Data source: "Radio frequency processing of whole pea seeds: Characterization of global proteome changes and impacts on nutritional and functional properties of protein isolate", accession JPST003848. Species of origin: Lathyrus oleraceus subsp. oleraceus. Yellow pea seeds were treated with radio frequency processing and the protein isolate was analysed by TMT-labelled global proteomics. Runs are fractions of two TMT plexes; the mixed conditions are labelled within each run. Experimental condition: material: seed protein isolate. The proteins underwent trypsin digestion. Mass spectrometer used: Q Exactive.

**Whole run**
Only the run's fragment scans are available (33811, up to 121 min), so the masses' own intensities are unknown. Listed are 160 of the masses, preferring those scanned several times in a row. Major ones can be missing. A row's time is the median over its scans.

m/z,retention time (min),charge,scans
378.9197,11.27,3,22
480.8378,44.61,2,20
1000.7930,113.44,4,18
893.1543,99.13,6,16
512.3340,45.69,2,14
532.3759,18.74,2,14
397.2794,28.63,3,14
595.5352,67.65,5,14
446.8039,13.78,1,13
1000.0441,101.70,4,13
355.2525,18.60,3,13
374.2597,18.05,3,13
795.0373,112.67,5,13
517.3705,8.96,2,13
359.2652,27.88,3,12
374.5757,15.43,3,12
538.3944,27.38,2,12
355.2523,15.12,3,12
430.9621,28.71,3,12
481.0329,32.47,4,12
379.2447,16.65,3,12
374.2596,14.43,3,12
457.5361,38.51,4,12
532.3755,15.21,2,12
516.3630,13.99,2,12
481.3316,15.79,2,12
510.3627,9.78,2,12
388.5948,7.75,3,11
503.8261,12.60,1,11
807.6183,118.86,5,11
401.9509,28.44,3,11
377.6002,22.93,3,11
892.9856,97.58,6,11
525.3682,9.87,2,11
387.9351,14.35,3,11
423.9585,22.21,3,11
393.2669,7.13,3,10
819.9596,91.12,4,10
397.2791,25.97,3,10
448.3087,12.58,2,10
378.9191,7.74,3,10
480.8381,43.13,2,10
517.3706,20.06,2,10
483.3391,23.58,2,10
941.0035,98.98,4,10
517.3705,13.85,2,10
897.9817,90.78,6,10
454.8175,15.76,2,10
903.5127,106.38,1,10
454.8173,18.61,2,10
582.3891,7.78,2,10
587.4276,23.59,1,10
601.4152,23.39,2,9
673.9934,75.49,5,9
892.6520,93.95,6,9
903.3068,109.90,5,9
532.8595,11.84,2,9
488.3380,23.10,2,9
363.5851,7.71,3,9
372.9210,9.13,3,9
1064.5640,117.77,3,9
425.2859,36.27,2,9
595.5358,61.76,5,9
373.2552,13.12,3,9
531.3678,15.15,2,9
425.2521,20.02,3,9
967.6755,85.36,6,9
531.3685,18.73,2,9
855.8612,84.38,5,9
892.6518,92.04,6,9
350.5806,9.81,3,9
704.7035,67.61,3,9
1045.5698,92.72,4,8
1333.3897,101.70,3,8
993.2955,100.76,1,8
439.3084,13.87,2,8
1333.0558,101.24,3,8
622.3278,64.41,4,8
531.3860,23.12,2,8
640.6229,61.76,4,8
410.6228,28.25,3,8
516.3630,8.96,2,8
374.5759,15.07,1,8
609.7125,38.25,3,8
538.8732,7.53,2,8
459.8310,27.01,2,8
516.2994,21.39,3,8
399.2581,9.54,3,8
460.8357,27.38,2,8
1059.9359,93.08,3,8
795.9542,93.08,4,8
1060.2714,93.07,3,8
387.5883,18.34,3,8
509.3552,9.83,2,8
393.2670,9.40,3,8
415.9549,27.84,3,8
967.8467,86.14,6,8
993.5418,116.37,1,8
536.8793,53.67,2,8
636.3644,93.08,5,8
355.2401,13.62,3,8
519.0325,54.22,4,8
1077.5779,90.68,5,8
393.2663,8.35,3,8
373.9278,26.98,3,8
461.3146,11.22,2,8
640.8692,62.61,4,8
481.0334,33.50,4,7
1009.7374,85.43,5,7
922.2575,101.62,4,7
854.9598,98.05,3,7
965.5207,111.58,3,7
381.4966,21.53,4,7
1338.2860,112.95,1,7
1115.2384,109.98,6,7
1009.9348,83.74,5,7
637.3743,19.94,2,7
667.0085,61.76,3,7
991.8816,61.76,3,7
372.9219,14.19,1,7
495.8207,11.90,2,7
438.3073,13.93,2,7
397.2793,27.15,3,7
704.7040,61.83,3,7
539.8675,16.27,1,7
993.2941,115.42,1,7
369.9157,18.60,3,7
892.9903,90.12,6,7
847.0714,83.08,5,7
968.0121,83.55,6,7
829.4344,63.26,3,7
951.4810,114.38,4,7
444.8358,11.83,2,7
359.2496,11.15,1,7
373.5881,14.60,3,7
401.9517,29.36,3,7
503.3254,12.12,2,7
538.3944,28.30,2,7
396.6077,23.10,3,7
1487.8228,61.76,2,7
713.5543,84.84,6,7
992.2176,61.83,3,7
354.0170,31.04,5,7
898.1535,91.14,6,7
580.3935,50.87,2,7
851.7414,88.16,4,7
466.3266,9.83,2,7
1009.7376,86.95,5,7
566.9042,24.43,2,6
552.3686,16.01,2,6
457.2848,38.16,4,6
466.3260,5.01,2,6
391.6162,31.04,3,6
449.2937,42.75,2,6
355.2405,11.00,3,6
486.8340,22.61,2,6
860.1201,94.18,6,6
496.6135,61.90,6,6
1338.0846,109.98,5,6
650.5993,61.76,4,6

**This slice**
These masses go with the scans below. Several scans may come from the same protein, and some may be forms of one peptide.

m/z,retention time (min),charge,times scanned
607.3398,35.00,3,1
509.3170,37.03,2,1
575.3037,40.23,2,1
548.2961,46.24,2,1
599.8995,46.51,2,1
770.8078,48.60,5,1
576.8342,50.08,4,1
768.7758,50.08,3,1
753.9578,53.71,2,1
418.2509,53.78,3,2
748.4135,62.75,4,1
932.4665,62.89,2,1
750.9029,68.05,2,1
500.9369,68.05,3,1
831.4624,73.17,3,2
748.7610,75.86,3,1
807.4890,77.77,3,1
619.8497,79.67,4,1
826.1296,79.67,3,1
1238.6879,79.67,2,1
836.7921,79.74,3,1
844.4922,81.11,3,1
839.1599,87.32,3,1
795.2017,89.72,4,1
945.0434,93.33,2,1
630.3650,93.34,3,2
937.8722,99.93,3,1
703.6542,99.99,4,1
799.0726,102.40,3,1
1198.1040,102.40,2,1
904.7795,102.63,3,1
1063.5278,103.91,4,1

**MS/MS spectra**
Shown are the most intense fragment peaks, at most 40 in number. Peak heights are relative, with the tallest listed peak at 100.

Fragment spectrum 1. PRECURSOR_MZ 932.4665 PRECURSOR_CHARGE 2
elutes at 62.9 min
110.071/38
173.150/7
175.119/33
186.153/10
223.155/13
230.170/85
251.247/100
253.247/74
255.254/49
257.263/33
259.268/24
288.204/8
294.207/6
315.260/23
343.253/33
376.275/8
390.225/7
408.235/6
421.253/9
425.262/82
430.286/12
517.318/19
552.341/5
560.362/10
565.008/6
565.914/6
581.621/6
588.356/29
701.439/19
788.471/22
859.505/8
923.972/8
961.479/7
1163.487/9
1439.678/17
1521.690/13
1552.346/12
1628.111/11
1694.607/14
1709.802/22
Peaks accounted for:
- y1 +R, 175.119
- y2 +I, 288.204
- y3 +H, 425.262
- y11, 1163.487
- y15, 1521.690
- b1 +[+229.1629]-L, 343.253
- b2 +S, 430.286
- b3 +S, 517.318
- b4 +A, 588.356
- b5 +L, 701.439
- b6 +S, 788.471
- b7 +A, 859.505
- b13, 1439.678
- y3-17, 408.235
- a1, 315.260
- a4, 560.362
- imm(H), 110.071
- whole tag, 230.170
Rank 1: [+229.1629]-LSSALSAASSAC[+45.9877]DHIR (90%)

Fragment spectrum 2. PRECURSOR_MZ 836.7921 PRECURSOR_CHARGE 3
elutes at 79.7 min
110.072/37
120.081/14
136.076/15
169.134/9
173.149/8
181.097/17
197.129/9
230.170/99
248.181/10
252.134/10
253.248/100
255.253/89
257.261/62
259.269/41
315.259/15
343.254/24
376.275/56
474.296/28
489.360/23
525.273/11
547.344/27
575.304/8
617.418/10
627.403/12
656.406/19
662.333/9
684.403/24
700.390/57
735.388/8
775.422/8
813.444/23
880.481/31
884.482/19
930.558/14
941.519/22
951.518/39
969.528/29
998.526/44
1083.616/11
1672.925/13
Peaks accounted for:
- y1 +K[TMT6plex], 376.275
- y2 +L, 489.360
- y3 +Q, 617.418
- y6 +GQQ, 930.558
- b1 +[TMT6plex]-L, 343.254
- b2 +M, 474.296
- b4 +PE, 700.390
- b5 +P[Oxidation], 813.444
- a1, 315.259
- imm(Y), 136.076
- whole tag, 230.170
Rank 1: [TMT6plex]-LMPEP[Oxidation]TAVAM[Oxidation]LYGQQQLK[TMT6plex] (90%); or [TMT6plex]-LM[Oxidation]PEPTAVAM[Oxidation]LYGQQQLK[TMT6plex] (5%)

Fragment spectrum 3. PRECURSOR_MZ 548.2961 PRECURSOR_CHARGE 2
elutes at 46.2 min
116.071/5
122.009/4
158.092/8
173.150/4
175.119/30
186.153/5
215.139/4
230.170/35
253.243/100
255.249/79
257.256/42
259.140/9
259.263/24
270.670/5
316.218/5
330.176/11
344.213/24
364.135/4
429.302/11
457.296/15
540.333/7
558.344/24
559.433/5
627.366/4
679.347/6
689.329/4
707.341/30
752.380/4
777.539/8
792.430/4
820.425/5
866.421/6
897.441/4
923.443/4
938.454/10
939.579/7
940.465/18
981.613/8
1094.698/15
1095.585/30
Peaks accounted for:
- y1 +R, 175.119
- y6, 752.380
- b1 +[+229.1629]-N, 344.213
- b2 +I, 457.296
- b3 +T, 558.344
- b4 +C[+45.9877], 707.341
- b5 +L, 820.425
- y1-17, 158.092
- y2-17, 259.140
- b3-18, 540.333
- b4-18, 689.329
- a1, 316.218
- a2, 429.302
- a4, 679.347
- a5, 792.430
- p, 1095.585
- internal ITC[+45.9877], 364.135
- whole tag, 230.170
Rank 1: [+229.1629]-NITC[+45.9877]LTR (90%)

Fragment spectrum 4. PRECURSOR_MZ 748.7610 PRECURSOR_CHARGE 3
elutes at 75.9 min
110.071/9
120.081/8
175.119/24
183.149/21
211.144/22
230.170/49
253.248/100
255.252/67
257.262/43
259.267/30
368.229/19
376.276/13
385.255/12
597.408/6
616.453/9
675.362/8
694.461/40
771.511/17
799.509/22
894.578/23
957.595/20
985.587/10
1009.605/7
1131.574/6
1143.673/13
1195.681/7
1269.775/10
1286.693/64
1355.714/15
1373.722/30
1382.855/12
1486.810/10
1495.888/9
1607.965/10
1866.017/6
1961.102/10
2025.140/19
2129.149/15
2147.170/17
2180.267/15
Peaks accounted for:
- y1 +R, 175.119
- y3 +PI, 385.255
- y5 +IV, 597.408
- y6 +P, 694.461
- y8 +SI, 894.578
- y9 +D, 1009.605
- y10 +W, 1195.681
- y3-17, 368.229
- b3-64, 799.509
- b4-64, 985.587
- b6-64, 1286.693
- b7-64, 1373.722
- b8-64, 1486.810
- whole tag, 230.170
Rank 1: [TMT6plex]-M[Oxidation]K[TMT6plex]EWWDSIPIVPIR (99%)

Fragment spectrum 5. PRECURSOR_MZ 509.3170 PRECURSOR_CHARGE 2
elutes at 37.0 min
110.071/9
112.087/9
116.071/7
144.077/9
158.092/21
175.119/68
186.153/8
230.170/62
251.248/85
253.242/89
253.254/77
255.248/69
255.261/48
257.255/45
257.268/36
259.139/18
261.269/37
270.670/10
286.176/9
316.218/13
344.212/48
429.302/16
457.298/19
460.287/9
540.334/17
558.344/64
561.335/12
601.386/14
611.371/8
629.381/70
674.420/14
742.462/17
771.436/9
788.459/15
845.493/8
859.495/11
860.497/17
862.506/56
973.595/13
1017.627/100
Peaks accounted for:
- y1 +R, 175.119
- y4 +ALT, 460.287
- y5 +T, 561.335
- y6 +I, 674.420
- b1 +[TMT6plex]-N, 344.212
- b2 +I, 457.298
- b3 +T, 558.344
- b4 +A, 629.381
- b5 +L, 742.462
- y1-17, 158.092
- y2-17, 259.139
- b3-18, 540.334
- b4-18, 611.371
- a1, 316.218
- a2, 429.302
- a4, 601.386
- p, 1017.627
- internal ITA, 286.176
- imm(R-17), 112.087
- whole tag, 230.170
Rank 1: [TMT6plex]-NITALTR (98%)

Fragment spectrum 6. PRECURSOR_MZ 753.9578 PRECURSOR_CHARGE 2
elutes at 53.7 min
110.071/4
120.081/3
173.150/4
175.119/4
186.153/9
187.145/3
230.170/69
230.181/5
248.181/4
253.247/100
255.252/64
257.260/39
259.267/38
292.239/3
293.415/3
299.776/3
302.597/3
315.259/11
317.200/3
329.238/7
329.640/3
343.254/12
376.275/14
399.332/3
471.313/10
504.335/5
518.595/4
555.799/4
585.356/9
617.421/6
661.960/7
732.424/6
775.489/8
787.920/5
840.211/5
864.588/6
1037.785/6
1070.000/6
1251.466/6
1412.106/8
Peaks accounted for:
- y1 +K[TMT6plex], 376.275
- y2 +Q, 504.335
- y3 +L, 617.421
- y5 +GT, 775.489
- b1 +[TMT6plex]-L, 343.254
- b2 +Q, 471.313
- b3 +N, 585.356
- b4 +F, 732.424
- a1, 315.259
- imm(F), 120.081
- whole tag, 230.170
Rank 1: [TMT6plex]-LQNFGTLQK[TMT6plex] (99%)

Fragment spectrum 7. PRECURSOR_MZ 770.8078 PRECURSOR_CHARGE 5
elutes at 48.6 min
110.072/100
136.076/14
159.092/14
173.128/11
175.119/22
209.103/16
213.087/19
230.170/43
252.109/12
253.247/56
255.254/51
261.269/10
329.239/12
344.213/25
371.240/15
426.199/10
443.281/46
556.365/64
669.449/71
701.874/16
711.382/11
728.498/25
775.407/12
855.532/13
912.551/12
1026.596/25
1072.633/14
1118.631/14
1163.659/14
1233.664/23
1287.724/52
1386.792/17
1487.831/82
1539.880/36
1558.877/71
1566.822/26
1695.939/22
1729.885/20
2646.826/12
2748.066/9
Peaks accounted for:
- y1 +R, 175.119
- y3 +PV, 371.240
- y4 +K[TMT6plex], 728.498
- y8, 1072.633
- y10 +NT, 1287.724
- y11 +V, 1386.792
- y12 +T, 1487.831
- y13 +A, 1558.877
- y14 +H, 1695.939
- b1 +[TMT6plex]-N, 344.213
- b2 +V, 443.281
- b3 +I, 556.365
- b4 +I, 669.449
- b5 +W, 855.532
- b6 +G, 912.551
- b7 +N, 1026.596
- b8 +H, 1163.659
- b12, 1566.822
- b13 +Y, 1729.885
- b9-17, 1233.664
- b12-17^2+, 775.407
- internal HA, 209.103
- internal PD, 213.087
- internal NH, 252.109
- internal PDVN, 426.199
- imm(H), 110.072
- imm(Y), 136.076
- imm(W), 159.092
- whole tag, 230.170
Rank 1: [TMT6plex]-NVIIWGNHSSTQYPDVNHATVNTSAGEK[TMT6plex]PVR (99%)

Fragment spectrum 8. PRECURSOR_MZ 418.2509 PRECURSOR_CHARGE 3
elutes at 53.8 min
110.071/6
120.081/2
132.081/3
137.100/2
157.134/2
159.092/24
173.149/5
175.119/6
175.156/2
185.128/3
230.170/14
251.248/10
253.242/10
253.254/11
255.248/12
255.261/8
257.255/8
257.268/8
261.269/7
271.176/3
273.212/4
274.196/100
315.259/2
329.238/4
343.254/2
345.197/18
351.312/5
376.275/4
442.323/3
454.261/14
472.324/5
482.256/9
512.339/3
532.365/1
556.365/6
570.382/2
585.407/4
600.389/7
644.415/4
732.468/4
Peaks accounted for:
- y1 +R, 175.119
- y4 +ALI, 472.324
- y5 +L, 585.407
- b1 +[TMT6plex]-D, 345.197
- b2 +H, 482.256
- y2-17, 271.176
- a2, 454.261
- imm(H), 110.071
- imm(W), 159.092
- whole tag, 230.170
Rank 1: [TMT6plex]-DHWLALIR (99%)

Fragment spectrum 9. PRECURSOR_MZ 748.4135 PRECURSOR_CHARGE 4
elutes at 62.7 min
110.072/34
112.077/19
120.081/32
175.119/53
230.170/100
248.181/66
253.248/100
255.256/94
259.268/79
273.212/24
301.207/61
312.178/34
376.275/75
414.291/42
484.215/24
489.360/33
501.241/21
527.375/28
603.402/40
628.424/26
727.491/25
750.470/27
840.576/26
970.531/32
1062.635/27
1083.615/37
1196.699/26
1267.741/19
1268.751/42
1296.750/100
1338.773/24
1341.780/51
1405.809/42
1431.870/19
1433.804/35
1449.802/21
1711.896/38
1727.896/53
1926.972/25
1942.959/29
Peaks accounted for: no assignments
Rank 1: no peptide assigned

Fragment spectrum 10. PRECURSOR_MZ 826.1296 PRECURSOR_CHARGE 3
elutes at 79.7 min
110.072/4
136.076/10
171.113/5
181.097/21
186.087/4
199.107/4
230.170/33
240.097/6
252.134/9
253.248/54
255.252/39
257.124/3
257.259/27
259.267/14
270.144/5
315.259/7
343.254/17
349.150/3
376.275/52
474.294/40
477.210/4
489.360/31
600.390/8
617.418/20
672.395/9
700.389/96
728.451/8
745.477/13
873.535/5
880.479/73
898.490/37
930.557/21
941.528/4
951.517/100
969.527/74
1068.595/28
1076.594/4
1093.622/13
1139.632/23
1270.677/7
Relative to scan 2, the neutral mass is about 31.99 Da lighter. Recurring here: that scan's b1, b2, b4, y1, y2, y3 and y6.
Peaks accounted for:
- y1 +K[TMT6plex], 376.275
- y2 +L, 489.360
- y3 +Q, 617.418
- y4 +Q, 745.477
- y5 +Q, 873.535
- y6 +G, 930.557
- y7 +Y, 1093.622
- b1 +[TMT6plex]-L, 343.254
- b2 +M, 474.294
- b4 +PE, 700.389
- b6 +PT, 898.490
- b7 +A, 969.527
- b8 +V, 1068.595
- b9 +A, 1139.632
- b10 +M, 1270.677
- y3-17, 600.390
- y4-17, 728.451
- y7-17, 1076.594
- b6-18, 880.479
- b7-18, 951.517
- a1, 315.259
- a4, 672.395
- a7, 941.528
- internal AV, 171.113
- internal PT-18, 181.097
- internal GQ, 186.087
- internal PT, 199.107
- internal PTA-18, 252.134
- internal QQ, 257.124
- internal PTA, 270.144
- internal YGQ, 349.150
- internal YGQQ, 477.210
- imm(Y), 136.076
- whole tag, 230.170
Rank 1: [TMT6plex]-LMPEPTAVAMLYGQQQLK[TMT6plex] (99%)

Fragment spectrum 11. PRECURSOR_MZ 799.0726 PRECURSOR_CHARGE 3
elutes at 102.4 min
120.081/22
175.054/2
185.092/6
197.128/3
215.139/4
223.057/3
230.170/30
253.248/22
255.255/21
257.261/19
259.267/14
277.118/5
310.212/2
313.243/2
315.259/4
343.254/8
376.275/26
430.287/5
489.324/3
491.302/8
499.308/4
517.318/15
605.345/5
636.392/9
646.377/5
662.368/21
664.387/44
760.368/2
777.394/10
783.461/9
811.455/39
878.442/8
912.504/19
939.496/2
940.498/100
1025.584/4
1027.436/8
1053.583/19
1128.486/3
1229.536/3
Peaks accounted for:
- y1 +K[+229.1629], 376.275
- y2 +D, 491.302
- y3 +N, 605.345
- y4 +G, 662.368
- y5 +D, 777.394
- y6 +T, 878.442
- y7 +C[+45.9877], 1027.436
- y8 +T, 1128.486
- y9 +T, 1229.536
- b1 +[+229.1629]-L, 343.254
- b2 +S, 430.287
- b3 +S, 517.318
- b4 +F, 664.387
- b5 +F, 811.455
- b6 +E, 940.498
- b7 +I, 1053.583
- y5-17, 760.368
- b3-18, 499.308
- b4-18, 646.377
- a1, 315.259
- a3, 489.324
- a4, 636.392
- a5, 783.461
- a6, 912.504
- a7, 1025.584
- internal LT-18, 197.128
- internal LT, 215.139
- internal FE, 277.118
- imm(F), 120.081
- whole tag, 230.170
Rank 1: [+229.1629]-LSSFFEILTTC[+45.9877]TDGNDK[+229.1629] (90%)

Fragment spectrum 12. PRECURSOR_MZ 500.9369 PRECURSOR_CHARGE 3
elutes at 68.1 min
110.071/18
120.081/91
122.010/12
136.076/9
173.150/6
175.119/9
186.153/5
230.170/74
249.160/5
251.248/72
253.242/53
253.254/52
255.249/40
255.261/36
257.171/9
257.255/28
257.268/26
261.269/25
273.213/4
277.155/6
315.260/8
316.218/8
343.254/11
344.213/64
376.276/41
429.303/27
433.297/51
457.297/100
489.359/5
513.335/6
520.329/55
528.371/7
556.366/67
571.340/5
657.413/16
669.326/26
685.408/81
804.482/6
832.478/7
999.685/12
Peaks accounted for:
- y1 +K[+229.1629], 376.276
- y2 +G, 433.297
- y3 +S, 520.329
- y4 +C[+45.9877], 669.326
- b1 +[+229.1629]-N, 344.213
- b2 +L, 457.297
- b3 +V, 556.366
- b4 +E, 685.408
- b5 +F, 832.478
- a1, 316.218
- a2, 429.303
- a3, 528.371
- a4, 657.413
- a5, 804.482
- imm(F), 120.081
- whole tag, 230.170
Rank 1: [+229.1629]-NLVEFC[+45.9877]SGK[+229.1629] (90%)

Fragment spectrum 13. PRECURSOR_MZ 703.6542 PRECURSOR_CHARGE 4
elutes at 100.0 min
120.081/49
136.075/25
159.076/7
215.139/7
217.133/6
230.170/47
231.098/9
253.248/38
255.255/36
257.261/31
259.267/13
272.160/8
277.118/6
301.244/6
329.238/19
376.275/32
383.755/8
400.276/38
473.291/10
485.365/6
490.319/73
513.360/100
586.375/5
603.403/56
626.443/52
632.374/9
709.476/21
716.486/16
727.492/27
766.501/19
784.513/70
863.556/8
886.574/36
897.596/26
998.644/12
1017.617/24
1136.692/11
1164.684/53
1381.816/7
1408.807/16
Peaks accounted for:
- y1 +K[TMT6plex], 376.275
- y2 +N, 490.319
- y3 +L, 603.403
- y4 +L, 716.486
- y5 +F, 863.556
- b1 +[TMT6plex]-V, 329.238
- b2 +A, 400.276
- b3 +L, 513.360
- b4 +I, 626.443
- b5 +T, 727.492
- b6 +G, 784.513
- b7 +I, 897.596
- b8 +T, 998.644
- y2-17, 473.291
- y3-17, 586.375
- b5-18, 709.476
- b6-18, 766.501
- a1, 301.244
- a3, 485.365
- internal TG, 159.076
- internal IT, 215.139
- internal TE, 231.098
- internal ITG, 272.160
- internal EF, 277.118
- imm(F), 120.081
- imm(Y), 136.075
- whole tag, 230.170
Rank 1: [TMT6plex]-VALITGITGQDGSYLTEFLLNK[TMT6plex] (99%)

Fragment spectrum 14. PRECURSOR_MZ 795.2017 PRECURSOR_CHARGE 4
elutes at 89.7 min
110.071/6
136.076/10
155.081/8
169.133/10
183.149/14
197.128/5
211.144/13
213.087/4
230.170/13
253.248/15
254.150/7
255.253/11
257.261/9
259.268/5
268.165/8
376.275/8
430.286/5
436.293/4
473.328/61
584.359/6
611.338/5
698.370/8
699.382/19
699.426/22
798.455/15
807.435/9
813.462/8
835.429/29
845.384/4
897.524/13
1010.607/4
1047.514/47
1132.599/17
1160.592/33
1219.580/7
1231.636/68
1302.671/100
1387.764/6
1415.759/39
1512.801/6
Peaks accounted for:
- y1 +K[TMT6plex], 376.275
- y2 +P, 473.328
- y4 +PE, 699.426
- y5 +N, 813.462
- b3 +[TMT6plex]-SFF, 611.338
- b4 +S, 698.370
- b5 +H, 835.429
- b7 +PD, 1047.514
- b8 +L, 1160.592
- b9 +A, 1231.636
- b10 +A, 1302.671
- b11 +L, 1415.759
- b12 +P, 1512.801
- y3-18, 584.359
- a5, 807.435
- a8, 1132.599
- a11, 1387.764
- internal GP, 155.081
- internal PV-28, 169.133
- internal LP-28, 183.149
- internal PV, 197.128
- internal LP, 211.144
- internal PD, 213.087
- internal PVG, 254.150
- internal GPL, 268.165
- imm(H), 110.071
- imm(Y), 136.076
- whole tag, 230.170
Rank 1: [TMT6plex]-SFFSHPDLAALPIYPVGPLLNPEPK[TMT6plex] (99%)

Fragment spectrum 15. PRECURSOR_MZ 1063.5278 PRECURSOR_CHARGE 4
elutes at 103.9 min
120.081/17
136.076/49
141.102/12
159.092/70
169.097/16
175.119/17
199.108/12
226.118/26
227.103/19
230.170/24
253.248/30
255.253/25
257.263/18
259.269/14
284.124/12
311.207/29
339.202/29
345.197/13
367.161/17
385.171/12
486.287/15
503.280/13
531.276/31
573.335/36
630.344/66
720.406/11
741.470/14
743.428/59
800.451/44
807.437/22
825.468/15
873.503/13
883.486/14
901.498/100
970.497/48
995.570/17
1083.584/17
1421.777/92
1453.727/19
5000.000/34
Peaks accounted for:
- y1 +R, 175.119
- y5, 573.335
- y6 +F, 720.406
- y7 +S, 807.437
- y8 +Y, 970.497
- y9 +I, 1083.584
- y13, 1421.777
- b1 +[TMT6plex]-D, 345.197
- b2 +W, 531.276
- b3 +V, 630.344
- b4 +L, 743.428
- b5 +G, 800.451
- b6 +T, 901.498
- b6-18, 883.486
- b11-18, 1453.727
- a2, 503.280
- a6, 873.503
- internal PA-28, 141.102
- internal PA, 169.097
- internal TP, 199.108
- internal PAG, 226.118
- internal PE, 227.103
- internal PEG, 284.124
- internal PAGL, 339.202
- internal GTPE, 385.171
- imm(F), 120.081
- imm(Y), 136.076
- imm(W), 159.092
- whole tag, 230.170
Rank 1: [TMT6plex]-DWVLGTPEGTWVSMGVYSDGSYNVPAGLIYSFPVTTR (90%)

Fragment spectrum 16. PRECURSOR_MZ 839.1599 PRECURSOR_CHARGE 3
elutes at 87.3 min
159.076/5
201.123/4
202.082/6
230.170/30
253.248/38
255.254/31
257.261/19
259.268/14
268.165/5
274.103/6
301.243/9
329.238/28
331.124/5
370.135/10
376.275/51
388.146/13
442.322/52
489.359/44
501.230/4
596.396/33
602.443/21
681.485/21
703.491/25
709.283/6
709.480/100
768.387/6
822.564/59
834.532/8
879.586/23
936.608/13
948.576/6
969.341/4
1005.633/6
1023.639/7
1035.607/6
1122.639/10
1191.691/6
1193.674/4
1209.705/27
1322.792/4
Peaks accounted for:
- y1 +K[TMT6plex], 376.275
- y2 +L, 489.359
- y3 +L, 602.443
- y4 +T, 703.491
- y5 +M, 834.532
- y6 +N, 948.576
- y7 +S, 1035.607
- y8 +S, 1122.639
- y9 +A, 1193.674
- b1 +[TMT6plex]-V, 329.238
- b2 +L, 442.322
- b4 +PG, 596.396
- b5 +L, 709.480
- b6 +I, 822.564
- b7 +G, 879.586
- b8 +G, 936.608
- b9 +S, 1023.639
- b11 +AD, 1209.705
- b12 +L, 1322.792
- b9-18, 1005.633
- b11-18, 1191.691
- a1, 301.243
- a5, 681.485
- internal SA, 159.076
- internal SN, 202.082
- internal LPG, 268.165
- internal SAD, 274.103
- internal GSAD, 331.124
- whole tag, 230.170
Rank 1: [TMT6plex]-VLPGLIGGSADLASSNMTLLK[TMT6plex] (85%); or [TMT6plex]-VLPGLLGGSADLASSNMTLLK[TMT6plex] (15%)

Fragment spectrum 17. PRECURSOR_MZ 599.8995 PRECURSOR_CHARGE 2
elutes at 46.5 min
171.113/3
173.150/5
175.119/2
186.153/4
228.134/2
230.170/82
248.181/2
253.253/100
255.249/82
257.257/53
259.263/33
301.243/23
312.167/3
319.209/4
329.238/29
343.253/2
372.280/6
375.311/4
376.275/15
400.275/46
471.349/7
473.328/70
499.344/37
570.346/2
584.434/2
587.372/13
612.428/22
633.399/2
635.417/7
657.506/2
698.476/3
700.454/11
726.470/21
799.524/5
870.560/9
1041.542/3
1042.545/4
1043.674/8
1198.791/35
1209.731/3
Peaks accounted for:
- y1 +K[TMT6plex], 376.275
- y2 +P, 473.328
- y3 +N, 587.372
- y4 +L, 700.454
- y5 +V, 799.524
- y6 +A, 870.560
- b1 +[TMT6plex]-V, 329.238
- b2 +A, 400.275
- b3 +V, 499.344
- b4 +L, 612.428
- b5 +N, 726.470
- y3-17, 570.346
- a1, 301.243
- a2, 372.280
- a3, 471.349
- a4, 584.434
- a5, 698.476
- p, 1198.791
- internal AV, 171.113
- internal LN, 228.134
- whole tag, 230.170
Rank 1: [TMT6plex]-VAVLNPK[TMT6plex] (99%)

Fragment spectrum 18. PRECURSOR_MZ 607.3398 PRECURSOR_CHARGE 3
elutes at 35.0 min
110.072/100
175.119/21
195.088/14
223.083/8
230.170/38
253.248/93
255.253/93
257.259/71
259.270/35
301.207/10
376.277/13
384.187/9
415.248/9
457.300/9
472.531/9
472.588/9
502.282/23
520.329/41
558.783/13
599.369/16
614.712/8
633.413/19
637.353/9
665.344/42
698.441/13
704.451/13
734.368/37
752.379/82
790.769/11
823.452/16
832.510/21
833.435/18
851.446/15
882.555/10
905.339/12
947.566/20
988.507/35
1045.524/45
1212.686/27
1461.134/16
Peaks accounted for:
- y1 +K[TMT6plex], 376.277
- y3 +GS, 520.329
- y4 +L, 633.413
- y5 +A, 704.451
- y7 +GA, 832.510
- b1 +[TMT6plex]-A, 301.207
- b2 +N, 415.248
- b3 +S, 502.282
- b4 +Y, 665.344
- b5 +S, 752.379
- b6 +V, 851.446
- b7 +H, 988.507
- b8 +G, 1045.524
- b9^2+ +A, 558.783
- b5-18, 734.368
- b6-18, 833.435
- a4, 637.353
- a6, 823.452
- internal HG, 195.088
- imm(H), 110.072
- whole tag, 230.170
Rank 1: [TMT6plex]-ANSYSVHGAALGSK[TMT6plex] (99%)

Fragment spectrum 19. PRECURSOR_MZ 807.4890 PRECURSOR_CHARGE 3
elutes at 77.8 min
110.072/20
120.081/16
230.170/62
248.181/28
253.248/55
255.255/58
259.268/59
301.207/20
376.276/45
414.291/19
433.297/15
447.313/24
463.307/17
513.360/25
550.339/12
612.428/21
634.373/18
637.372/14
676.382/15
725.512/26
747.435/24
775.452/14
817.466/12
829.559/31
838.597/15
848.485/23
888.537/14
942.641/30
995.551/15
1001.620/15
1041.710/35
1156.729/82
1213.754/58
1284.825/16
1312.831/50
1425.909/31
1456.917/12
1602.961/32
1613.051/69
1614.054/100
Peaks accounted for:
- y1 +K[TMT6plex], 376.276
- y2 +A, 447.313
- y5 +GGW, 747.435
- y6 +T, 848.485
- y7 +F, 995.551
- b3 +[TMT6plex]-K[TMT6plex]LE, 829.559
- b4 +L, 942.641
- b5 +V, 1041.710
- b6 +N[Deamidated], 1156.729
- b7 +G, 1213.754
- b8 +V, 1312.831
- b9 +L, 1425.909
- b4-17^2+, 463.307
- a8, 1284.825
- imm(F), 120.081
- whole tag, 230.170
Rank 1: [TMT6plex]-K[TMT6plex]LELVN[Deamidated]GVLFTGGWAK[TMT6plex] (99%)

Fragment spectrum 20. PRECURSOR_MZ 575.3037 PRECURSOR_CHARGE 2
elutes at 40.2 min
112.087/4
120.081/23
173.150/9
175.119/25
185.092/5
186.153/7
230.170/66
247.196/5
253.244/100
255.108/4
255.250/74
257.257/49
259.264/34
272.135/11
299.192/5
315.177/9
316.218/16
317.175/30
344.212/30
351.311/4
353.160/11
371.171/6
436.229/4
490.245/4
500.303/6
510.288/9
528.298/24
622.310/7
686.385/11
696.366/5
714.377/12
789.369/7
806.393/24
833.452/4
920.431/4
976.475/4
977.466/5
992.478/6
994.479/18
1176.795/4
Peaks accounted for:
- y1 +R, 175.119
- y3 +FN, 436.229
- y4 +W, 622.310
- y6 +PS, 806.393
- b1 +[TMT6plex]-N, 344.212
- b3 +PS, 528.298
- b4 +W, 714.377
- y2-17, 272.135
- y6-17, 789.369
- b3-18, 510.288
- b4-18, 696.366
- a1, 316.218
- a3, 500.303
- a4, 686.385
- internal PSW-18, 353.160
- internal PSW, 371.171
- imm(R-17), 112.087
- imm(F), 120.081
- whole tag, 230.170
Rank 1: [TMT6plex]-NPSWFNR (98%)

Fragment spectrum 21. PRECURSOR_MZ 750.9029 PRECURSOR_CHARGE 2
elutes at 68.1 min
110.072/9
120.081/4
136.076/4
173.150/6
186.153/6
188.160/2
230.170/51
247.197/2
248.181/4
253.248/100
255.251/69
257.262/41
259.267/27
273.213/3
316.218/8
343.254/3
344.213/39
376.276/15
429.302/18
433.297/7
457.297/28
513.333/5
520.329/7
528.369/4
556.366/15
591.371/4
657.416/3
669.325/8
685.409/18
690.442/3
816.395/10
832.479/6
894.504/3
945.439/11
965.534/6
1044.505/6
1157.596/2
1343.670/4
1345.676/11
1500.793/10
Same neutral mass as scan 12, in a different charge state and at about the same time. Shared peaks include that scan's b2, b3, b4, b5, y1, y2, y3 and y4.
Peaks accounted for:
- y1 +K[+229.1629], 376.276
- y2 +G, 433.297
- y3 +S, 520.329
- y4 +C[+45.9877], 669.325
- y5 +F, 816.395
- y6 +E, 945.439
- y7 +V, 1044.505
- y8 +L, 1157.596
- b1 +[+229.1629]-N, 344.213
- b2 +L, 457.297
- b3 +V, 556.366
- b4 +E, 685.409
- b5 +F, 832.479
- a1, 316.218
- a2, 429.302
- a3, 528.369
- a4, 657.416
- p, 1500.793
- imm(F), 120.081
- whole tag, 230.170
Rank 1: [+229.1629]-NLVEFC[+45.9877]SGK[+229.1629] (90%)

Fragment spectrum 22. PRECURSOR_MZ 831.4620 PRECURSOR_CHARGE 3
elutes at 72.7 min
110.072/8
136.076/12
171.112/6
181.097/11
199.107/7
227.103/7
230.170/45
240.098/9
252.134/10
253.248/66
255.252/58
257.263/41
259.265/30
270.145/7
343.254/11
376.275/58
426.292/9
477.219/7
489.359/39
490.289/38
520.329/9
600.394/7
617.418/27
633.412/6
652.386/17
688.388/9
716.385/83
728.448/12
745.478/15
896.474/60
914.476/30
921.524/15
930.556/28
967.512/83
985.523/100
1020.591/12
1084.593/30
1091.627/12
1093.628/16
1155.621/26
Against scan 2, the neutral mass is about 15.99 Da lighter. The peaks in common include that scan's b1, y1, y2, y3 and y6.
Peaks accounted for:
- y1 +K[TMT6plex], 376.275
- y2 +L, 489.359
- y3 +Q, 617.418
- y4 +Q, 745.478
- y6 +GQ, 930.556
- y7 +Y, 1093.628
- b1 +[TMT6plex]-L, 343.254
- b2 +M[Oxidation], 490.289
- b4 +PE, 716.385
- b6 +PT, 914.476
- b7 +A, 985.523
- b8 +V, 1084.593
- b9 +A, 1155.621
- y3-17, 600.394
- y4-17, 728.448
- b2-64, 426.292
- b4-64, 652.386
- b6-18, 896.474
- b7-64, 921.524
- b7-18, 967.512
- b8-64, 1020.591
- b9-64, 1091.627
- a4, 688.388
- internal AV, 171.112
- internal PT-18, 181.097
- internal PT, 199.107
- internal PE, 227.103
- internal PTA-18, 252.134
- internal PTA, 270.145
- imm(Y), 136.076
- whole tag, 230.170
Rank 1: [TMT6plex]-LM[Oxidation]PEPTAVAMLYGQQQLK[TMT6plex] (99%)

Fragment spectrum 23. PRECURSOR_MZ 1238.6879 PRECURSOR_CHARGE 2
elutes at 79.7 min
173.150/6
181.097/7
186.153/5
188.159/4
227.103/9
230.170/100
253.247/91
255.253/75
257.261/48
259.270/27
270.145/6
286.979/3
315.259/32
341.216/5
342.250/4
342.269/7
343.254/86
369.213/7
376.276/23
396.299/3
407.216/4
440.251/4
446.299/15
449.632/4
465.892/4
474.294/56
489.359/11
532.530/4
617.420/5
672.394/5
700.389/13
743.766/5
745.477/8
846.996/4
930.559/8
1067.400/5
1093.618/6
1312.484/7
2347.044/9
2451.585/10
Same neutral mass as scan 10, in a different charge state and at about the same time. Recurring here: that scan's b2, b4, y1, y2, y3, y4, y6 and y7.
Peaks accounted for:
- y1 +K[TMT6plex], 376.276
- y2 +L, 489.359
- y3 +Q, 617.420
- y4 +Q, 745.477
- y6 +GQ, 930.559
- y7 +Y, 1093.618
- b1 +[TMT6plex]-L, 343.254
- b2 +M, 474.294
- b4 +PE, 700.389
- a1, 315.259
- a2, 446.299
- a4, 672.394
- internal PTA, 270.145
- internal PTAV, 369.213
- internal PTAVA, 440.251
- whole tag, 230.170
Rank 1: [TMT6plex]-LMPEPTAVAMLYGQQQLK[TMT6plex] (99%)

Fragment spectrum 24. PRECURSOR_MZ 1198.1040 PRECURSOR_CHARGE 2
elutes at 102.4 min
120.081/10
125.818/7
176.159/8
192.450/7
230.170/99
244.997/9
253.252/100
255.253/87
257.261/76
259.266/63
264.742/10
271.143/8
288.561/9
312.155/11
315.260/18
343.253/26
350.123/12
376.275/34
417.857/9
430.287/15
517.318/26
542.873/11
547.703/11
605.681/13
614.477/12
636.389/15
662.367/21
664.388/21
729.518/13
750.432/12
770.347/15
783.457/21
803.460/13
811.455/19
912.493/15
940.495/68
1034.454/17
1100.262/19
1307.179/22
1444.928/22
The same neutral mass as scan 11, in a different charge state and at about the same time. Recurring here: scan 11's b1, b2, b3, b4, b5, b6, y1 and y4.
Peaks accounted for:
- y1 +K[+229.1629], 376.275
- y4 +GND, 662.367
- b1 +[+229.1629]-L, 343.253
- b2 +S, 430.287
- b3 +S, 517.318
- b4 +F, 664.388
- b5 +F, 811.455
- b6 +E, 940.495
- a1, 315.260
- a4, 636.389
- a5, 783.457
- imm(F), 120.081
- whole tag, 230.170
Rank 1: [+229.1629]-LSSFFEILTTC[+45.9877]TDGNDK[+229.1629] (90%)

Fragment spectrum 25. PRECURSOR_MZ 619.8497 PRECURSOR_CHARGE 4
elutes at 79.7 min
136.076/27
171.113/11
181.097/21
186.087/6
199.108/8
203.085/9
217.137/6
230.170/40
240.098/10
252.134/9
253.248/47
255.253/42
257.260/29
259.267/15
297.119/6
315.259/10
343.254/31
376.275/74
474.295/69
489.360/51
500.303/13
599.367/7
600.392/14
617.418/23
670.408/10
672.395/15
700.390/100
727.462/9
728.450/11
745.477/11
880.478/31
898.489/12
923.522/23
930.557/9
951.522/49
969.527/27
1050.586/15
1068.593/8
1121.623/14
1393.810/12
Same neutral mass as scan 10, in a different charge state and at about the same time. Recurring here: that scan's b6, b7, b8, y1, y2, y3, y4 and y6.
Peaks accounted for:
- y1 +K[TMT6plex], 376.275
- y2 +L, 489.360
- y3 +Q, 617.418
- y4 +Q, 745.477
- y6 +GQ, 930.557
- b1 +[TMT6plex]-L, 343.254
- b2 +M, 474.295
- b4 +PE, 700.390
- b6 +PT, 898.489
- b7 +A, 969.527
- b8 +V, 1068.593
- y3-17, 600.392
- y4-18, 727.462
- y4-17, 728.450
- b6-18, 880.478
- b7-18, 951.522
- b8-18, 1050.586
- b9-18, 1121.623
- a1, 315.259
- a4, 672.395
- internal AV, 171.113
- internal PT-18, 181.097
- internal GQ, 186.087
- internal PT, 199.108
- internal AM, 203.085
- imm(Y), 136.076
- whole tag, 230.170
Rank 1: [TMT6plex]-LMPEPTAVAMLYGQQQLK[TMT6plex] (99%)

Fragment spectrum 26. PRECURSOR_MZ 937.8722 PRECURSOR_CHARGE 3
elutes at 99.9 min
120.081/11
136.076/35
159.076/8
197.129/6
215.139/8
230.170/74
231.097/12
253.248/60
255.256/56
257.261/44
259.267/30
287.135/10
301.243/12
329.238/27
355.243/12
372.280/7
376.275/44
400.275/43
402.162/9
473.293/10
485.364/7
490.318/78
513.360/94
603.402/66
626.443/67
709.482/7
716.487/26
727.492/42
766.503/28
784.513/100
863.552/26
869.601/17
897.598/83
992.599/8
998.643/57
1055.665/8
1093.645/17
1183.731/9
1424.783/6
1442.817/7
The same neutral mass as scan 13, in a different charge state and at about the same time. Shared peaks include scan 13's b6, b7, b8, y1, y2, y3, y4 and y5.
Peaks accounted for:
- y1 +K[TMT6plex], 376.275
- y2 +N, 490.318
- y3 +L, 603.402
- y4 +L, 716.487
- y5 +F, 863.552
- y6 +E, 992.599
- y7 +T, 1093.645
- b1 +[TMT6plex]-V, 329.238
- b2 +A, 400.275
- b3 +L, 513.360
- b4 +I, 626.443
- b5 +T, 727.492
- b6 +G, 784.513
- b7 +I, 897.598
- b8 +T, 998.643
- b9 +G, 1055.665
- b10 +Q, 1183.731
- b13 +DGS, 1442.817
- y2-17, 473.293
- b5-18, 709.482
- b6-18, 766.503
- b13-18, 1424.783
- a1, 301.243
- a2, 372.280
- a3, 485.364
- a7, 869.601
- internal TG, 159.076
- internal IT-18, 197.129
- internal IT, 215.139
- internal TE, 231.097
- internal TGQ, 287.135
- internal TGQD, 402.162
- imm(F), 120.081
- imm(Y), 136.076
- whole tag, 230.170
Rank 1: [TMT6plex]-VALITGITGQDGSYLTEFLLNK[TMT6plex] (99%)

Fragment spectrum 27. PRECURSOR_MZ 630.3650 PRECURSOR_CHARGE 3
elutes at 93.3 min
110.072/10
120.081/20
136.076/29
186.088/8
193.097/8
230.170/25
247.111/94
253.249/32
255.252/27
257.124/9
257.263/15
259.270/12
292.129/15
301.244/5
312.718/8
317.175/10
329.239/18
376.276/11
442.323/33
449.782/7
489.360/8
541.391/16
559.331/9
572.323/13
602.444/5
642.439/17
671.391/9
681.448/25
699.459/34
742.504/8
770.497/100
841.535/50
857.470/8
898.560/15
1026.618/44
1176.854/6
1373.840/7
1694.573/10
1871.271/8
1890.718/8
Peaks accounted for:
- y2 +PM, 247.111
- b1 +[TMT6plex]-V, 329.239
- b2 +L, 442.323
- b3 +V, 541.391
- b4 +T, 642.439
- b5 +G, 699.459
- b6 +A, 770.497
- b7 +A, 841.535
- b8 +G, 898.560
- b9 +Q, 1026.618
- b5-18, 681.448
- a1, 301.244
- a6, 742.504
- internal GQ, 186.088
- internal AGQ, 257.124
- internal GYA, 292.129
- imm(Y), 136.076
- whole tag, 230.170
Rank 1: [TMT6plex]-VLVTGAAGQIGYALVPM (99%)

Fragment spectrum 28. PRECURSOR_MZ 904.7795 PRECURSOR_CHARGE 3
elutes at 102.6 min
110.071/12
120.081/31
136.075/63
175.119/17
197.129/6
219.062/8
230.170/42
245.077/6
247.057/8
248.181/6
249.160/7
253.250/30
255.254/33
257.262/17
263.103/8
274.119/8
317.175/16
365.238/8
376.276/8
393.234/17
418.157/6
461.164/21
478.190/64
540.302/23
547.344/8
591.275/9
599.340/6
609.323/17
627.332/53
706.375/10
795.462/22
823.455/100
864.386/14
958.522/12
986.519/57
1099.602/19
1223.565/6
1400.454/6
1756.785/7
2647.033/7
Peaks accounted for:
- y1 +R, 175.119
- y4 +PC[+45.9877]G, 478.190
- y5 +I, 591.275
- y7 +SW, 864.386
- b1 +[+229.1629]-Y, 393.234
- b2 +F, 540.302
- b3 +S, 627.332
- b5 +PV, 823.455
- b6 +Y, 986.519
- b7 +L, 1099.602
- y4-17, 461.164
- b3-18, 609.323
- b4-18, 706.375
- a1, 365.238
- a3, 599.340
- a5, 795.462
- a6, 958.522
- internal PV, 197.129
- internal PC[+45.9877]-28, 219.062
- internal DE, 245.077
- internal PC[+45.9877], 247.057
- internal FD, 263.103
- internal SW, 274.119
- imm(F), 120.081
- imm(Y), 136.075
- whole tag, 230.170
Rank 1: [+229.1629]-YFSPVYLFDEGSTISWIPC[+45.9877]GR (90%)

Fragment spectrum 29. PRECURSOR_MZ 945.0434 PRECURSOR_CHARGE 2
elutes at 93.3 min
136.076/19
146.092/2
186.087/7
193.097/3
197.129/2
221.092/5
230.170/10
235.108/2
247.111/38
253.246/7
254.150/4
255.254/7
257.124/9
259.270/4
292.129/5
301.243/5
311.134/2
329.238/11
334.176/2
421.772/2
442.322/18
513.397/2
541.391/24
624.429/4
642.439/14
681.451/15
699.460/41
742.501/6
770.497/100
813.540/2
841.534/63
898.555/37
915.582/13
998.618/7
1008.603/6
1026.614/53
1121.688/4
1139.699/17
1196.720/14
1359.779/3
The same neutral mass as scan 27, at another charge and at about the same time. The peaks in common include that scan's b3, b4, b5, b6, b7, b8, b9 and y2.
Peaks accounted for:
- y2 +PM, 247.111
- b1 +[TMT6plex]-V, 329.238
- b2 +L, 442.322
- b3 +V, 541.391
- b4 +T, 642.439
- b5 +G, 699.460
- b6 +A, 770.497
- b7 +A, 841.534
- b8 +G, 898.555
- b9 +Q, 1026.614
- b10 +I, 1139.699
- b11 +G, 1196.720
- b12 +Y, 1359.779
- b4-18, 624.429
- b5-18, 681.451
- b9-18, 1008.603
- b10-18, 1121.688
- a1, 301.243
- a3, 513.397
- a6, 742.501
- a7, 813.540
- a9, 998.618
- internal GQ, 186.087
- internal GY-28, 193.097
- internal VP, 197.129
- internal GY, 221.092
- internal YA, 235.108
- internal AGQ, 257.124
- internal GYA, 292.129
- internal IGY, 334.176
- imm(Y), 136.076
- whole tag, 230.170
Rank 1: [TMT6plex]-VLVTGAAGQIGYALVPM (99%)

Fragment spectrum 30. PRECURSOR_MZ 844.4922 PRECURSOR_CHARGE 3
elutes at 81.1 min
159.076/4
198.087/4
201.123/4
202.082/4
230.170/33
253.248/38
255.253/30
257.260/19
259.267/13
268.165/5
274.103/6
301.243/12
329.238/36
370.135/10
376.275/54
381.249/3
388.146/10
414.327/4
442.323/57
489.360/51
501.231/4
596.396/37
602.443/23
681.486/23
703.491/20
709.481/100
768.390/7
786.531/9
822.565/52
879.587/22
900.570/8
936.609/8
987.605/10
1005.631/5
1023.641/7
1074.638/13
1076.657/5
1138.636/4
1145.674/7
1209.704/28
Relative to scan 16, the neutral mass is about 16.00 Da heavier. Recurring here: that scan's b7, b8, b9, b11, y1, y2, y3 and y4. Shifted by that mass: scan 16's y8 to 1138.636.
Peaks accounted for:
- y1 +K[TMT6plex], 376.275
- y2 +L, 489.360
- y3 +L, 602.443
- y4 +T, 703.491
- y8, 1138.636
- b1 +[TMT6plex]-V, 329.238
- b2 +L, 442.323
- b4 +PG, 596.396
- b5 +L, 709.481
- b6 +I, 822.565
- b7 +G, 879.587
- b8 +G, 936.609
- b9 +S, 1023.641
- b11 +AD, 1209.704
- y5-64, 786.531
- y6-64, 900.570
- y7-64, 987.605
- y8-64, 1074.638
- y9-64, 1145.674
- b9-18, 1005.631
- b10-18, 1076.657
- a1, 301.243
- a2, 414.327
- a5, 681.486
- internal SA, 159.076
- internal SN, 202.082
- internal LPG, 268.165
- internal SAD, 274.103
- internal LPGL, 381.249
- whole tag, 230.170
Rank 1: [TMT6plex]-VLPGLIGGSADLASSNM[Oxidation]TLLK[TMT6plex] (85%); or [TMT6plex]-VLPGLLGGSADLASSNM[Oxidation]TLLK[TMT6plex] (15%)

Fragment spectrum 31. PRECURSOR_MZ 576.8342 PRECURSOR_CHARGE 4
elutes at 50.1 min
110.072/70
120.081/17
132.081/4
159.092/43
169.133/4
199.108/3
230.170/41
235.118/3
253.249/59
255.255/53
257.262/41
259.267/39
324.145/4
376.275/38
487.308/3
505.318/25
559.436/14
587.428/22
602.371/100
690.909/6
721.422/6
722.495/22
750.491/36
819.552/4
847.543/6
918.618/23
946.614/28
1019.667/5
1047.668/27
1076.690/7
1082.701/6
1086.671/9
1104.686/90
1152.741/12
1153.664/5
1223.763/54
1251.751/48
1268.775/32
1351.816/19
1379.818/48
Peaks accounted for:
- y1 +K[TMT6plex], 376.275
- y2 +E, 505.318
- y3 +P, 602.371
- b1 +[TMT6plex]-K[TMT6plex], 587.428
- b2 +Y, 750.491
- b3 +P, 847.543
- b4 +V, 946.614
- b5 +T, 1047.668
- b6 +G, 1104.686
- b7 +F, 1251.751
- b8 +Q, 1379.818
- y2-18, 487.308
- y4-18, 721.422
- b6-18, 1086.671
- a1, 559.436
- a2, 722.495
- a3, 819.552
- a4, 918.618
- a5, 1019.667
- a6, 1076.690
- a7, 1223.763
- a8, 1351.816
- internal HP, 235.118
- internal WH, 324.145
- imm(H), 110.072
- imm(F), 120.081
- imm(W), 159.092
- whole tag, 230.170
Rank 1: [TMT6plex]-K[TMT6plex]YPVTGFQWHPEK[TMT6plex] (99%)

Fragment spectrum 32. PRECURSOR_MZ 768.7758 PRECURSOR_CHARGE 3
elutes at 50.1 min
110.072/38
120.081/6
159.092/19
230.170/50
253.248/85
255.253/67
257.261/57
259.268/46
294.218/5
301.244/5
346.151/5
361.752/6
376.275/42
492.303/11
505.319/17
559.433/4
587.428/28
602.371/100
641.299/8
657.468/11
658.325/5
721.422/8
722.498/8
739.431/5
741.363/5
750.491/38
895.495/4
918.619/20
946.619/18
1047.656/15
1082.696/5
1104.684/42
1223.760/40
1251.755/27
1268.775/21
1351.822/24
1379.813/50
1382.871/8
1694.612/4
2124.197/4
The same neutral mass as scan 31, in a different charge state and at about the same time. The peaks in common include scan 31's b4, b5, b6, b7, b8, y1, y2 and y3.
Peaks accounted for:
- y1 +K[TMT6plex], 376.275
- y2 +E, 505.319
- y3 +P, 602.371
- y4 +H, 739.431
- b1 +[TMT6plex]-K[TMT6plex], 587.428
- b1^2+, 294.218
- b2 +Y, 750.491
- b4 +PV, 946.619
- b5 +T, 1047.656
- b6 +G, 1104.684
- b7 +F, 1251.755
- b8 +Q, 1379.813
- y4-18, 721.422
- a1, 559.433
- a2, 722.498
- a4, 918.619
- a7, 1223.760
- a8, 1351.822
- imm(H), 110.072
- imm(F), 120.081
- imm(W), 159.092
- whole tag, 230.170
Rank 1: [TMT6plex]-K[TMT6plex]YPVTGFQWHPEK[TMT6plex] (99%)

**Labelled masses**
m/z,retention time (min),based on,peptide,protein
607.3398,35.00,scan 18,[TMT6plex]-ANSYSVHGAALGSK[TMT6plex],transketolase (A0A9D4WI64)
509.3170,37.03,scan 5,[TMT6plex]-NITALTR,a variant or close relative of Malate dehydrogenase (A0A9D5A7Y5)
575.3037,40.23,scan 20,[TMT6plex]-NPSWFNR,transketolase (A0A9D4WI64)
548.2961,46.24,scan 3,[+229.1629]-NITC[+45.9877]LTR,Malate dehydrogenase (A0A9D5A7Y5)
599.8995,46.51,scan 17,[TMT6plex]-VAVLNPK[TMT6plex],transketolase (A0A9D4WI64)
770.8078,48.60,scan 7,[TMT6plex]-NVIIWGNHSSTQYPDVNHATVNTSAGEK[TMT6plex]PVR,a variant or close relative of Malate dehydrogenase (A0A9D5A7Y5)
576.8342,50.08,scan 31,[TMT6plex]-K[TMT6plex]YPVTGFQWHPEK[TMT6plex],folate gamma-glutamyl hydrolase (A0A9D4X0Z7)
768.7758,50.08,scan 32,[TMT6plex]-K[TMT6plex]YPVTGFQWHPEK[TMT6plex],folate gamma-glutamyl hydrolase (A0A9D4X0Z7)
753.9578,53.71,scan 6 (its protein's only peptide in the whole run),[TMT6plex]-LQNFGTLQK[TMT6plex],Acyl-CoA-binding domain-containing protein 4 (A0A9D4XQN8) (rests on one peptide)
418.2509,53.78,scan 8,[TMT6plex]-DHWLALIR,Uncharacterized protein (A0A9D4XYV0)
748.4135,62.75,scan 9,unknown,-
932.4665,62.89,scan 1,[+229.1629]-LSSALSAASSAC[+45.9877]DHIR,Malate dehydrogenase (A0A9D5A7Y5)
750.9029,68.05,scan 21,[+229.1629]-NLVEFC[+45.9877]SGK[+229.1629],Uncharacterized protein (A0A9D4XYV0)
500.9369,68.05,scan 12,[+229.1629]-NLVEFC[+45.9877]SGK[+229.1629],Uncharacterized protein (A0A9D4XYV0)
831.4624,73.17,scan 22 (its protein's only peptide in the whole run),[TMT6plex]-LM[Oxidation]PEPTAVAMLYGQQQLK[TMT6plex],Heat shock 70 kDa protein 8 (A0A9D5A9T4) (rests on one peptide)
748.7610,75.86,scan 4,[TMT6plex]-M[Oxidation]K[TMT6plex]EWWDSIPIVPIR,Uncharacterized protein (A0A9D4XYV0)
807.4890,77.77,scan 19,[TMT6plex]-K[TMT6plex]LELVN[Deamidated]GVLFTGGWAK[TMT6plex],folate gamma-glutamyl hydrolase (A0A9D4X0Z7)
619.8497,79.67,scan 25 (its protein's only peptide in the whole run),[TMT6plex]-LMPEPTAVAMLYGQQQLK[TMT6plex],Heat shock 70 kDa protein 8 (A0A9D5A9T4) (rests on one peptide)
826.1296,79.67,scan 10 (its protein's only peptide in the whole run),[TMT6plex]-LMPEPTAVAMLYGQQQLK[TMT6plex],Heat shock 70 kDa protein 8 (A0A9D5A9T4) (rests on one peptide)
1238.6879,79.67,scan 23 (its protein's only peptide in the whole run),[TMT6plex]-LMPEPTAVAMLYGQQQLK[TMT6plex],Heat shock 70 kDa protein 8 (A0A9D5A9T4) (rests on one peptide)
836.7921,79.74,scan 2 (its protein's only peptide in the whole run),[TMT6plex]-LMPEP[Oxidation]TAVAM[Oxidation]LYGQQQLK[TMT6plex] (site uncertain),Heat shock 70 kDa protein 8 (A0A9D5A9T4) (rests on one peptide)
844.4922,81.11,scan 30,[TMT6plex]-VLPGLIGGSADLASSNM[Oxidation]TLLK[TMT6plex],transketolase (A0A9D4WI64)
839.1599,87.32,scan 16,[TMT6plex]-VLPGLIGGSADLASSNMTLLK[TMT6plex],transketolase (A0A9D4WI64)
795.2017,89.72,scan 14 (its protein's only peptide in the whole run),[TMT6plex]-SFFSHPDLAALPIYPVGPLLNPEPK[TMT6plex],Glycosyltransferase (A0A9D4Y574) (rests on one peptide)
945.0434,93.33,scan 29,[TMT6plex]-VLVTGAAGQIGYALVPM,Malate dehydrogenase (A0A9D5A7Y5)
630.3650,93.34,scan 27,[TMT6plex]-VLVTGAAGQIGYALVPM,Malate dehydrogenase (A0A9D5A7Y5)
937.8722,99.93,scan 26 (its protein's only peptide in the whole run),[TMT6plex]-VALITGITGQDGSYLTEFLLNK[TMT6plex],"GDP-mannose 4,6-dehydratase (A0A9D4YLQ8) (rests on one peptide)"
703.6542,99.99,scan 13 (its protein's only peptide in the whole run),[TMT6plex]-VALITGITGQDGSYLTEFLLNK[TMT6plex],"GDP-mannose 4,6-dehydratase (A0A9D4YLQ8) (rests on one peptide)"
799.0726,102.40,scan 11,[+229.1629]-LSSFFEILTTC[+45.9877]TDGNDK[+229.1629],folate gamma-glutamyl hydrolase (A0A9D4X0Z7)
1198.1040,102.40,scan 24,[+229.1629]-LSSFFEILTTC[+45.9877]TDGNDK[+229.1629],folate gamma-glutamyl hydrolase (A0A9D4X0Z7)
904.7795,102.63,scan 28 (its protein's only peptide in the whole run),[+229.1629]-YFSPVYLFDEGSTISWIPC[+45.9877]GR,Phosphoribulokinase (A0A9D4YIG8) (rests on one peptide)
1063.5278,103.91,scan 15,[TMT6plex]-DWVLGTPEGTWVSMGVYSDGSYNVPAGLIYSFPVTTR,Malate dehydrogenase (A0A9D5A7Y5)

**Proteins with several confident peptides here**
- Scans 1, 3, 5, 7, 15, 27 and 29: 6 peptides of Malate dehydrogenase (KIW84_063608, A0A9D5A7Y5) or of its close relatives.
- Scans 4, 8, 12 and 21: 3 peptides of Uncharacterized protein (KIW84_032929, A0A9D4XYV0). These scans cover residues 48-56, 310-317 and 688-701 of its 713 residues.
- Scans 11, 19, 24, 31 and 32: 3 peptides of folate gamma-glutamyl hydrolase (KIW84_056597, A0A9D4X0Z7). These scans cover residues 103-118, 227-243 and 253-265 of its 335 residues.
- Scans 16, 17, 18, 20 and 30: 4 peptides of transketolase (KIW84_066448, A0A9D4WI64). These scans cover residues 123-129, 329-342, 442-462 and 578-584 of its 739 residues.